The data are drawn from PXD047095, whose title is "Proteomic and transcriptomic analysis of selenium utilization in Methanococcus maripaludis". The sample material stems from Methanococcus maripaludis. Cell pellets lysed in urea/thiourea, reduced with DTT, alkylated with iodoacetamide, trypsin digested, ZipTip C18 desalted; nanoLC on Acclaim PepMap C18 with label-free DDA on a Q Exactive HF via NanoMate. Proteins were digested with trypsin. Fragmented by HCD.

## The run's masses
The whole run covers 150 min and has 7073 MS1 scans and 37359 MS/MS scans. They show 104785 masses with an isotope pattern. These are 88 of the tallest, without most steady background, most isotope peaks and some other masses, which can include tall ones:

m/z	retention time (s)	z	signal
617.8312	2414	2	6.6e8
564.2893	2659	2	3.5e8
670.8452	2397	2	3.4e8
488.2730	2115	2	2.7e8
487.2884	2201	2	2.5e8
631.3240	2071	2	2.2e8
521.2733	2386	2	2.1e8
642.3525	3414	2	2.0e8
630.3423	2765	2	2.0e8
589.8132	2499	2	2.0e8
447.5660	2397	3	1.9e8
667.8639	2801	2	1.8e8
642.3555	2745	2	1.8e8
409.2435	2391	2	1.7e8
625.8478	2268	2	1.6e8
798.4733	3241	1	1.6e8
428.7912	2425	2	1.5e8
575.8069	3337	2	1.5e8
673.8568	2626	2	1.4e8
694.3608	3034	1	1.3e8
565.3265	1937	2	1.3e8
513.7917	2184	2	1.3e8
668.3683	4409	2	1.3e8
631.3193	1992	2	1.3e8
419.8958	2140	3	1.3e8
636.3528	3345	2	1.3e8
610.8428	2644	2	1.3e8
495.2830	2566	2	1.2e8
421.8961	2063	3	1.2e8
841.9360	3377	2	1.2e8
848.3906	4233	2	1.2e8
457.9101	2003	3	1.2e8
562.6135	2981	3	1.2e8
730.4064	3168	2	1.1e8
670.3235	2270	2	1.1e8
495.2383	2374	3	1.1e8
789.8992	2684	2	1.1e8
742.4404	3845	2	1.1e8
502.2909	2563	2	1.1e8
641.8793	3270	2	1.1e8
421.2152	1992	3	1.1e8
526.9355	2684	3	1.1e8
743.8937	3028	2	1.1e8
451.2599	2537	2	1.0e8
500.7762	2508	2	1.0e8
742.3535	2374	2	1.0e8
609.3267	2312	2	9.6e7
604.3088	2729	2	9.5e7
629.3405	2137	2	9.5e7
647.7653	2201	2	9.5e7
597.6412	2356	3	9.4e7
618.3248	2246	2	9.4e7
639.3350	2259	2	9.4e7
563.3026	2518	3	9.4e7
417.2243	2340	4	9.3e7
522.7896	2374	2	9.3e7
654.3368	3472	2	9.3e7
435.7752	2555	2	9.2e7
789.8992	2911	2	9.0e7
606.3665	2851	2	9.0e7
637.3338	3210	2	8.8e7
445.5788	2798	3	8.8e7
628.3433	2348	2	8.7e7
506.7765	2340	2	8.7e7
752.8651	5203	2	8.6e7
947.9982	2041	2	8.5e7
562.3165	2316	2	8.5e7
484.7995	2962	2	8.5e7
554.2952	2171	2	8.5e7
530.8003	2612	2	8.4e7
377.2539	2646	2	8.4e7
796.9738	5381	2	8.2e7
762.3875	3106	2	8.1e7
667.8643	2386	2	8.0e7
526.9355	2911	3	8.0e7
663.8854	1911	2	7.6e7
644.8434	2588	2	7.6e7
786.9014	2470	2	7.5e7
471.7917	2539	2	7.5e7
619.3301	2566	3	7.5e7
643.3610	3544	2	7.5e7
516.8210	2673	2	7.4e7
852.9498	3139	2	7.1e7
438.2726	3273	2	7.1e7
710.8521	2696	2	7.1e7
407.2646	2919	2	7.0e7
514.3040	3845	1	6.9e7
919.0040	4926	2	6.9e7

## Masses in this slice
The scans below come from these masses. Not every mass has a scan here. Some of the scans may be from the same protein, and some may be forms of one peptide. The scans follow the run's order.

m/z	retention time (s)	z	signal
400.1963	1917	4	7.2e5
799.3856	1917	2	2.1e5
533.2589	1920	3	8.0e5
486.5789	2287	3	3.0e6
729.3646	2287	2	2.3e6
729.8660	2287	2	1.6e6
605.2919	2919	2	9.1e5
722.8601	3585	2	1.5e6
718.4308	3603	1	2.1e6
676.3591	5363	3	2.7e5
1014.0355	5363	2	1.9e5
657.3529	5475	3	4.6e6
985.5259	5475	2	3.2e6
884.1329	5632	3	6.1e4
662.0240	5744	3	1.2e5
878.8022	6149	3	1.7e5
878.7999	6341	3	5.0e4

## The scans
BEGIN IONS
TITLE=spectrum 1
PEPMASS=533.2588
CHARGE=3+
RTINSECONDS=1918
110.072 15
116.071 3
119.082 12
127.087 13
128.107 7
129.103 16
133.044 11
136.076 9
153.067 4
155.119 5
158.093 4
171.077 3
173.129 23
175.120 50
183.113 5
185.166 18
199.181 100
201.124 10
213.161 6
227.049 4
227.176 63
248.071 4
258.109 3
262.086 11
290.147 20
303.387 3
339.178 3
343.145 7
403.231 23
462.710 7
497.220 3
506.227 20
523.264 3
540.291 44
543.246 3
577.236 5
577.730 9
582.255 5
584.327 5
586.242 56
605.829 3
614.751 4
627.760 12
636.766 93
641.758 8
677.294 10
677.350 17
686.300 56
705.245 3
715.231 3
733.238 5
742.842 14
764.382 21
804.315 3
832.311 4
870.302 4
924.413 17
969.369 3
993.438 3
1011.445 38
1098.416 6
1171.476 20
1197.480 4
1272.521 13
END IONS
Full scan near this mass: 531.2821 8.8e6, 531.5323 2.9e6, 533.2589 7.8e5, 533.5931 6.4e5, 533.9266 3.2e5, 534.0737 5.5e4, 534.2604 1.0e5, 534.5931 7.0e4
Interpreted peaks:
175.120 y1 +R
290.147 y2 +D
403.231 y3 +I
540.291 y4 +H
677.350 y5 +H
339.178 y5^2
764.382 y6 +S
924.413 y7 +C[+57.0215]
462.710 y7^2
1011.445 y8 +S
506.227 y8^2
1171.476 y9 +C[+57.0215]
586.242 y9^2
1272.521 y10 +T
636.766 y10^2
686.300 y11^2 +V
742.842 y12^2 +L
227.176 b2 +IL
158.093 y1-NH3
523.264 y4-NH3
993.438 y8-H2O
497.220 y8-H2O^2
577.236 y9-H2O^2
577.730 y9-NH3^2
627.760 y10-H2O^2
677.294 y11-H2O^2
199.181 a2
173.129 int(VT-CO)
183.113 int(VT-H2O)
185.166 int(LV-CO)
201.124 int(VT)
213.161 int(LV)
248.071 int(C[+57.0215]S)
262.086 int(TC[+57.0215])
110.072 imm H
133.044 imm C(cam)
Sequences that fit:
- ILVTC[+57.0215]SC[+57.0215]SHHIDR: 99%

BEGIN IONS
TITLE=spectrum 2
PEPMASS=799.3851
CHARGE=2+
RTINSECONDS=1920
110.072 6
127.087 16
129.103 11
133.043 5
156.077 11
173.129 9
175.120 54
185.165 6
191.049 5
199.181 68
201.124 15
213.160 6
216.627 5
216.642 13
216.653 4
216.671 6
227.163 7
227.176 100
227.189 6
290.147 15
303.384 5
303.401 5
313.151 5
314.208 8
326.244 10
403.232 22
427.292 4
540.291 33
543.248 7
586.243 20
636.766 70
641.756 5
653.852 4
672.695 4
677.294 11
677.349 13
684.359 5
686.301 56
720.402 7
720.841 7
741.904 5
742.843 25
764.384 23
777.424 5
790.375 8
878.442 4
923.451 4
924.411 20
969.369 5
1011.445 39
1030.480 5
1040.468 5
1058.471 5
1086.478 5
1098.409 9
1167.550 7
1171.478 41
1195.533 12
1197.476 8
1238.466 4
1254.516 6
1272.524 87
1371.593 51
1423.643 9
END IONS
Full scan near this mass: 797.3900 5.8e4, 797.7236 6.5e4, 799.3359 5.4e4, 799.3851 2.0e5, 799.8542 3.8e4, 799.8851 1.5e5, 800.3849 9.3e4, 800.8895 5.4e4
The same neutral mass as scan 1, in a different charge state and at about the same time. The peaks in common include that scan's y7, y8, y9, y9^2, y10, y10^2, y11^2 and y12^2.
Interpreted peaks:
175.120 y1 +R
290.147 y2 +D
403.232 y3 +I
540.291 y4 +H
677.349 y5 +H
764.384 y6 +S
924.411 y7 +C[+57.0215]
1011.445 y8 +S
1171.478 y9 +C[+57.0215]
586.243 y9^2
1272.524 y10 +T
636.766 y10^2
1371.593 y11 +V
686.301 y11^2
742.843 y12^2 +L
227.176 b2 +IL
326.244 b3 +V
427.292 b4 +T
1058.471 b9
1195.533 b10 +H
1423.643 b12 +ID
1254.516 y10-H2O
677.294 y11-H2O^2
1040.468 b9-H2O
199.181 a2
1030.480 a9
1167.550 a10
790.375 p-H2O^2
173.129 int(VT-CO)
185.165 int(LV-CO)
201.124 int(VT)
213.160 int(LV)
314.208 int(LVT)
110.072 imm H
133.043 imm C(cam)
Sequences that fit:
- ILVTC[+57.0215]SC[+57.0215]SHHIDR: 99%

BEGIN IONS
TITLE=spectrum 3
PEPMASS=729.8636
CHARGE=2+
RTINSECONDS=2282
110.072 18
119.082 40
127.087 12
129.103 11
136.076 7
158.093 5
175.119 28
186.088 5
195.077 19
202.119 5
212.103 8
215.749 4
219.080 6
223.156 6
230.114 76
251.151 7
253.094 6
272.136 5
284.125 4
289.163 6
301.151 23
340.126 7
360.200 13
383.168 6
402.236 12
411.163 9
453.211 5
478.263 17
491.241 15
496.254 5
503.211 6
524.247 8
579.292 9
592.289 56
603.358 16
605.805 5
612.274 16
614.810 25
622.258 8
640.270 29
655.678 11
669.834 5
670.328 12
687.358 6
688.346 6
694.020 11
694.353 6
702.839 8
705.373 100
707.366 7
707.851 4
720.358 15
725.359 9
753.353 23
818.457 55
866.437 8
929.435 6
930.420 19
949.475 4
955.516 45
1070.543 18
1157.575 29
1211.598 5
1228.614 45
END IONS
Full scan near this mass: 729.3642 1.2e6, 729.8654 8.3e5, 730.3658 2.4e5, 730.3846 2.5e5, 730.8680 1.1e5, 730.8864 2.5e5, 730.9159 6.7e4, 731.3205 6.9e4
Interpreted peaks:
175.119 y1 +R
289.163 y2 +N
360.200 y3 +A
491.241 y4 +M
592.289 y5 +T
705.373 y6 +I
818.457 y7 +I
955.516 y8 +H
478.263 y8^2
1070.543 y9 +D
1157.575 y10 +S
579.292 y10^2
1228.614 y11 +A
614.810 y11^2
230.114 b2 +TQ
301.151 b3 +A
503.211 b5 +SD
640.270 b6 +H
753.353 b7 +I
866.437 b8 +I
158.093 y1-NH3
272.136 y2-NH3
687.358 y6-H2O
688.346 y6-NH3
605.805 y11-H2O^2
669.834 y12-H2O^2
670.328 y12-NH3^2
212.103 b2-H2O
284.125 b3-NH3
622.258 b6-H2O
949.475 b9-H2O
202.119 a2
612.274 a6
725.359 a7
720.358 p-H2O^2
186.088 int(AN)
223.156 int(HI-CO)
251.151 int(HI)
253.094 int(DH)
340.126 int(SDH)
411.163 int(ASDH)
453.211 int(SDHI)
110.072 imm H
Sequences that fit:
- TQASDHIITMANR as its M+1 isotope: 99%

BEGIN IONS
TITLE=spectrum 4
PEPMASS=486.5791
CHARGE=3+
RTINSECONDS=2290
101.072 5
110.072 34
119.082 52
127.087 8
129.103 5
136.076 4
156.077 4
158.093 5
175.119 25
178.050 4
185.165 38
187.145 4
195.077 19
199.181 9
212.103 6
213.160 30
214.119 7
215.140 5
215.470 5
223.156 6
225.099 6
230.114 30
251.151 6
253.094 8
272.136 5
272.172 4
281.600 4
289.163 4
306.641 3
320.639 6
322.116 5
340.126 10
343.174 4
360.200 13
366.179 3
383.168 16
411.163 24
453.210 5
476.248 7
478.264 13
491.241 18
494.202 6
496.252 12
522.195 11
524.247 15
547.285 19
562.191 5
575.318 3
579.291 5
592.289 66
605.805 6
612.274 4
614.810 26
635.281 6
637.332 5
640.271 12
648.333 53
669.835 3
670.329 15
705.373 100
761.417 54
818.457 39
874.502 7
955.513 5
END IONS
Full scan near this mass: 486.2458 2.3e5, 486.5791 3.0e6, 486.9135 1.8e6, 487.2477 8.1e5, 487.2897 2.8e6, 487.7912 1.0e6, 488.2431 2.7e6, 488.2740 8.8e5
Interpreted peaks:
175.119 y1 +R
289.163 y2 +N
360.200 y3 +A
491.241 y4 +M
592.289 y5 +T
705.373 y6 +I
818.457 y7 +I
955.513 y8 +H
478.264 y8^2
579.291 y10^2 +SD
614.810 y11^2 +A
230.114 b2 +TQ
640.271 b6
320.639 b6^2
158.093 y1-NH3
272.136 y2-NH3
343.174 y3-NH3
605.805 y11-H2O^2
669.835 y12-H2O^2
670.329 y12-NH3^2
212.103 b2-H2O
612.274 a6
187.145 int(IT-CO)
215.140 int(IT)
223.156 int(HI-CO)
225.099 int(DH-CO)
251.151 int(HI)
253.094 int(DH)
322.116 int(SDH-H2O)
340.126 int(SDH)
366.179 int(DHI)
411.163 int(ASDH)
453.210 int(SDHI)
101.072 imm Q
110.072 imm H
Sequences that fit:
- TQASDHIITMANR: 99%
Another precursor seems to contribute: VLITAATER, charge 2, m/z 487.29; its peaks: b2 213.160, y4 476.248, y5 547.285, y6 648.333, y7 761.417, y8 874.502

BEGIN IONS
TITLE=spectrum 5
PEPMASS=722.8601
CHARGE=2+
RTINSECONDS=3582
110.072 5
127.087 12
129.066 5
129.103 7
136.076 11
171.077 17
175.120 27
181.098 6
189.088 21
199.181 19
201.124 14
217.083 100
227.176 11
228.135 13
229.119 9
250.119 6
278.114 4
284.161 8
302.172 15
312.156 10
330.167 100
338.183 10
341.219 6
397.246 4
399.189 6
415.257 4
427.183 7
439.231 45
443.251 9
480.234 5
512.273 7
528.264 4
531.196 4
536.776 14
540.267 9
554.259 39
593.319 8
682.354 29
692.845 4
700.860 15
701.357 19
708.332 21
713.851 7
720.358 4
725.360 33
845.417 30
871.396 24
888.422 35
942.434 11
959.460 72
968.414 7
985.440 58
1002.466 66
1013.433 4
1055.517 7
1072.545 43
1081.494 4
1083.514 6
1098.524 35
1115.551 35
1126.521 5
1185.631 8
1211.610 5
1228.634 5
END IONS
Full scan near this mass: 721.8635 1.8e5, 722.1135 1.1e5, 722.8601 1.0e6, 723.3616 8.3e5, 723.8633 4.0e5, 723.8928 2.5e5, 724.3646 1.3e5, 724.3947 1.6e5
Interpreted peaks:
175.120 y1 +R
338.183 y2 +Y
439.231 y3 +T
554.259 y4 +D
725.360 y5 +K[+43.0058]
888.422 y6 +Y
1002.466 y7 +N
1115.551 y8 +L
1228.634 y9 +I
217.083 b2 +TD
330.167 b3 +I
443.251 b4 +L
720.358 b6 +NY
708.332 y5-NH3
871.396 y6-NH3
985.440 y7-NH3
1098.524 y8-NH3
1211.610 y9-NH3
312.156 b3-H2O
540.267 b5-NH3
189.088 a2
302.172 a3
415.257 a4
713.851 p-H2O^2
199.181 int(IL-CO)
201.124 int(DI-CO)
227.176 int(IL)
228.135 int(LN)
229.119 int(DI)
250.119 int(NY-CO)
278.114 int(NY)
341.219 int(ILN)
136.076 imm Y
Sequences that fit:
- TDILNYK[+43.0058]DTYR: 90%

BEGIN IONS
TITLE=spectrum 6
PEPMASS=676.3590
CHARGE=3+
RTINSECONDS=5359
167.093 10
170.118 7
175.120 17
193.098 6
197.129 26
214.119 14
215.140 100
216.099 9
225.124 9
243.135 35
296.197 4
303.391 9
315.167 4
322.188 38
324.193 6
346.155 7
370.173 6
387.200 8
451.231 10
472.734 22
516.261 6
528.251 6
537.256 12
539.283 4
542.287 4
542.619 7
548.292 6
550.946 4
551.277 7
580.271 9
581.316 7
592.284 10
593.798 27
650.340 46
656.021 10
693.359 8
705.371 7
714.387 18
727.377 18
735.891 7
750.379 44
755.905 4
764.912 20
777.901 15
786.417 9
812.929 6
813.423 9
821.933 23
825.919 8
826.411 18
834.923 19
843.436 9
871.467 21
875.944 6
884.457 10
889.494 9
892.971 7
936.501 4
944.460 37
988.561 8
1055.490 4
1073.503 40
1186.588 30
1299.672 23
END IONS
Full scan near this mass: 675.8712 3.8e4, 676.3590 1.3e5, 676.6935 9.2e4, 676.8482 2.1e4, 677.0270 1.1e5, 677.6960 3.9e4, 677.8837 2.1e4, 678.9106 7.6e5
Interpreted peaks:
175.120 y1 +R
322.188 y2 +F
451.231 y3 +E
580.271 y4 +E
693.359 y5 +L
750.379 y6 +G
735.891 y11^2
786.417 y12^2 +T
843.436 y13^2 +N
892.971 y14^2 +V
243.135 b2 +EI
727.377 y11-NH3^2
777.901 y12-NH3^2
834.923 y13-NH3^2
884.457 y14-NH3^2
225.124 b2-H2O
324.193 b3-H2O
539.283 b5-H2O
215.140 a2
315.167 int(VNT)
Sequences that fit:
- EIVNTK[+100.0160]LIEHGLEEFR: 85%

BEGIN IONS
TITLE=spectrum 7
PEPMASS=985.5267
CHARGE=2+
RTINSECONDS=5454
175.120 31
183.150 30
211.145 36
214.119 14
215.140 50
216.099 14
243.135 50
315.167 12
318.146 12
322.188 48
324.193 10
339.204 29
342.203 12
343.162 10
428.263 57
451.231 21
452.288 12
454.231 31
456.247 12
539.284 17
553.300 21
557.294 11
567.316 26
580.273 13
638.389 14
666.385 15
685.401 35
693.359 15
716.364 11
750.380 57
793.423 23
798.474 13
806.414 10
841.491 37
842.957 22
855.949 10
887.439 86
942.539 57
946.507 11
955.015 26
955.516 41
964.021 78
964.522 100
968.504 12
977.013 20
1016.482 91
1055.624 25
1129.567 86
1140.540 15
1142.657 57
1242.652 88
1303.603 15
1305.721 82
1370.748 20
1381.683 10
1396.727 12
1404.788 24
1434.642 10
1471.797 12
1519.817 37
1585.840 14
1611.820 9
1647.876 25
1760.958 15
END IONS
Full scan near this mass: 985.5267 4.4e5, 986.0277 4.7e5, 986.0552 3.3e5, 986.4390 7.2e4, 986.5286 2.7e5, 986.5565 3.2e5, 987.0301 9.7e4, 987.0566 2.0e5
Compared with scan 6, the neutral mass is about 57.02 Da lighter. Shared peaks include that scan's b2, y1, y2, y3, y4, y5 and y6.
Interpreted peaks:
175.120 y1 +R
322.188 y2 +F
451.231 y3 +E
580.273 y4 +E
693.359 y5 +L
750.380 y6 +G
887.439 y7 +H
1016.482 y8 +E
1129.567 y9 +I
1242.652 y10 +L
243.135 b2 +EI
342.203 b3 +V
456.247 b4 +N
557.294 b5 +T
1519.817 b13
1396.727 y11-NH3
1611.820 y13-NH3
806.414 y13-NH3^2
855.949 y14-NH3^2
324.193 b3-H2O
539.284 b5-H2O
215.140 a2
977.013 p-NH3^2
214.119 int(VN)
216.099 int(NT)
315.167 int(VNT)
Sequences that fit:
- EIVNTK[+43.0058]LIEHGLEEFR: 90%

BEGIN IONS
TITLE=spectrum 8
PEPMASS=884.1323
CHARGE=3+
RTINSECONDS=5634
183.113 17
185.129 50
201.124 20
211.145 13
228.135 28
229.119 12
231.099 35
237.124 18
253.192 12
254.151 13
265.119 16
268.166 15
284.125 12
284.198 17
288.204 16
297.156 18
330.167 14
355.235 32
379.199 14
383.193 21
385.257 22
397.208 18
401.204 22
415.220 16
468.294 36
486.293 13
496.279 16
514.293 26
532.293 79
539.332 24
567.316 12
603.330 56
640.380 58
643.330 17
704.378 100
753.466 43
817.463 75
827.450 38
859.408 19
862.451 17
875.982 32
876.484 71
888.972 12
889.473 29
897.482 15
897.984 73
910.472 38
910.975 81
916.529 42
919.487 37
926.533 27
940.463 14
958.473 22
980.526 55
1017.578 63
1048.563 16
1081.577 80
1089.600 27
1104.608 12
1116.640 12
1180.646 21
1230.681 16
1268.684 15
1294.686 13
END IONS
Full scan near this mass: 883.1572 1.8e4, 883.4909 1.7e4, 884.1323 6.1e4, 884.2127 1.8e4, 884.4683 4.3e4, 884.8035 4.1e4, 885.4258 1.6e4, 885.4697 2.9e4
Interpreted peaks:
288.204 y2 +IR
532.293 y4 +PM[+15.9949]
603.330 y5 +A
704.378 y6 +T
817.463 y7 +L
980.526 y8 +Y
1081.577 y9 +T
1180.646 y10 +V
1294.686 y11 +N
185.129 b2 +IA
415.220 b4 +TE
514.293 b5 +V
643.330 b6 +E
859.408 b8 +SE
958.473 b9 +V
468.294 y4-CH4SO
539.332 y5-CH4SO
640.380 y6-CH4SO
753.466 y7-CH4SO
916.529 y8-CH4SO
1017.578 y9-CH4SO
1116.640 y10-CH4SO
1230.681 y11-CH4SO
268.166 b3-H2O
397.208 b4-H2O
496.279 b5-H2O
940.463 b9-H2O
486.293 a5
330.167 int(TEV)
401.204 int(ATEV)
Sequences that fit:
- IATEVESEVK[+43.0058]NLNVTYLTAPM[+15.9949]IR: 90%

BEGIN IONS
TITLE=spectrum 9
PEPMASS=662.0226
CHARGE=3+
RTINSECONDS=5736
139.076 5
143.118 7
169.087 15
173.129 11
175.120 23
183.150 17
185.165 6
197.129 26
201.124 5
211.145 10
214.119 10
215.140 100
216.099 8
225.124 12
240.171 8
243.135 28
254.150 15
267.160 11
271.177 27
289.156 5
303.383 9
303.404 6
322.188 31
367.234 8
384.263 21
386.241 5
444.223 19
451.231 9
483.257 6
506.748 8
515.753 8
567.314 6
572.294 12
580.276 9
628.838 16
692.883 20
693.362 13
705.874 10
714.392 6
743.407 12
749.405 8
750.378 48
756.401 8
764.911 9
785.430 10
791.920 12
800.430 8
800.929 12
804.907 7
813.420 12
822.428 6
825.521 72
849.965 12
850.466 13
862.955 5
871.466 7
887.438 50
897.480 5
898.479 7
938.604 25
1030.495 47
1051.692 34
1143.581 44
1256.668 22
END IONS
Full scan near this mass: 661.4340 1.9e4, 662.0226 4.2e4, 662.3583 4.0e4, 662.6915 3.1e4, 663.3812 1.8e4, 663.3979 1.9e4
Interpreted peaks:
175.120 y1 +R
322.188 y2 +F
451.231 y3 +E
580.276 y4 +E
693.362 y5 +L
750.378 y6 +G
887.438 y7 +H
444.223 y7^2
714.392 y11^2
764.911 y12^2 +T
871.466 y14^2 +VN
243.135 b2 +EI
705.874 y11-NH3^2
756.401 y12-NH3^2
813.420 y13-NH3^2
862.955 y14-NH3^2
225.124 b2-H2O
215.140 a2
Sequences that fit:
- EIVNTKLIE[+57.0215]HGLEEFR: 45%
- EIVNTK[+57.0215]LIEHGLEEFR: 30%
The site of the modification is ambiguous.

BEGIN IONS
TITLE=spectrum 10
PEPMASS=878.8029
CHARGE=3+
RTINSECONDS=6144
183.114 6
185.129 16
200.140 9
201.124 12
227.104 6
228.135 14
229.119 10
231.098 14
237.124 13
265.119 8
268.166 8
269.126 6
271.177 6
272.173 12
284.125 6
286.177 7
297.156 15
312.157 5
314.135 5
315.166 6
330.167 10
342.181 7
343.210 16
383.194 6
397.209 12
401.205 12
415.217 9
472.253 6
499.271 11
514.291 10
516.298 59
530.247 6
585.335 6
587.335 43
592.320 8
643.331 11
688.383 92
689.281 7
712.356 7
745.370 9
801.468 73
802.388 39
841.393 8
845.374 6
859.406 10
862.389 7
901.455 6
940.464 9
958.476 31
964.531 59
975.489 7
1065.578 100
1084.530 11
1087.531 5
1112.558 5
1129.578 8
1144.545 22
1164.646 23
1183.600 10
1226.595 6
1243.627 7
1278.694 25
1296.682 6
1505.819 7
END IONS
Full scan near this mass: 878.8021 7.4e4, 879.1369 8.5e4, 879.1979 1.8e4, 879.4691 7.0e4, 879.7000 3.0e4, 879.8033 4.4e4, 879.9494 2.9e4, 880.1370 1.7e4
Interpreted peaks: none made
Sequences that fit: none found

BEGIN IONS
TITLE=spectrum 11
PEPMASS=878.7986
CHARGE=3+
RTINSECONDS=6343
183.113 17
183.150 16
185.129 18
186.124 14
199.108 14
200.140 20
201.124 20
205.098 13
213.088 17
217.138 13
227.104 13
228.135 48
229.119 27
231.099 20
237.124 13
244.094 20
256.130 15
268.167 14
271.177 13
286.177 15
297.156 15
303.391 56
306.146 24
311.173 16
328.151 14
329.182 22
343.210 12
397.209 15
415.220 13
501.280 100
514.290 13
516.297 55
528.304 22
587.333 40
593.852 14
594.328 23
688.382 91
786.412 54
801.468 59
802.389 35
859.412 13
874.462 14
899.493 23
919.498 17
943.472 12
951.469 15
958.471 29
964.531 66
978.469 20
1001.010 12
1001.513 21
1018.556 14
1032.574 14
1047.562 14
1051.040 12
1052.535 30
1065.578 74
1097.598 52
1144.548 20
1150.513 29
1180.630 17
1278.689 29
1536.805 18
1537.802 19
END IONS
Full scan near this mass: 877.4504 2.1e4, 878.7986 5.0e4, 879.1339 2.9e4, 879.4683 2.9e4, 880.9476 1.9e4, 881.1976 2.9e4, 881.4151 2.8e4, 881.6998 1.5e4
Interpreted peaks: none made
Sequences that fit: unidentified

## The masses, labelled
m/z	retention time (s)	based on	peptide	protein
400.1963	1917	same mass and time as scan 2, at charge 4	ILVTC[+57.0215]SC[+57.0215]SHHIDR	23S rRNA (Cytosine1962-C5)-methyltransferase (A0A2L1CCG3)
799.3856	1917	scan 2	ILVTC[+57.0215]SC[+57.0215]SHHIDR	23S rRNA (Cytosine1962-C5)-methyltransferase (A0A2L1CCG3)
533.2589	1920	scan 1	ILVTC[+57.0215]SC[+57.0215]SHHIDR	23S rRNA (Cytosine1962-C5)-methyltransferase (A0A2L1CCG3)
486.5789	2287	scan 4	TQASDHIITMANR	23S rRNA (Cytosine1962-C5)-methyltransferase (A0A2L1CCG3)
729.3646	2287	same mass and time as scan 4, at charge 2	TQASDHIITMANR	23S rRNA (Cytosine1962-C5)-methyltransferase (A0A2L1CCG3)
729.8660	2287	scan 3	TQASDHIITMANR as its M+1 isotope	23S rRNA (Cytosine1962-C5)-methyltransferase (A0A2L1CCG3)
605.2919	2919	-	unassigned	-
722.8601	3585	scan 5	TDILNYK[+43.0058]DTYR	23S rRNA (Cytosine1962-C5)-methyltransferase (A0A2L1CCG3)
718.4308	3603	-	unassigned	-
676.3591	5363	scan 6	EIVNTK[+100.0160]LIEHGLEEFR	nrdD
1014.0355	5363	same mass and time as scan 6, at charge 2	EIVNTK[+100.0160]LIEHGLEEFR	nrdD
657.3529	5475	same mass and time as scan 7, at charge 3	EIVNTK[+43.0058]LIEHGLEEFR	nrdD
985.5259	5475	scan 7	EIVNTK[+43.0058]LIEHGLEEFR	nrdD
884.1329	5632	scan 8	IATEVESEVK[+43.0058]NLNVTYLTAPM[+15.9949]IR	nrdD
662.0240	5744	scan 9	EIVNTKLIE[+57.0215]HGLEEFR (only a guess)	nrdD, if the peptide is right
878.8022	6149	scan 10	unassigned	-
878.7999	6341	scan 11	unassigned	-

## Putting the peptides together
- Scans 1, 2, 3, 4 and 5: 3 peptides of 23S rRNA (Cytosine1962-C5)-methyltransferase (rlmI_2, A0A2L1CCG3). These scans cover residues 86-96, 316-328 and 354-366 of its 380 residues.
- Scans 6, 7 and 8: 2 peptides of Ribonucleoside-triphosphate reductase (nrdD, A0A2L1CA64). These scans cover residues 127-165 of its 770 residues. Scan 9 may belong here too.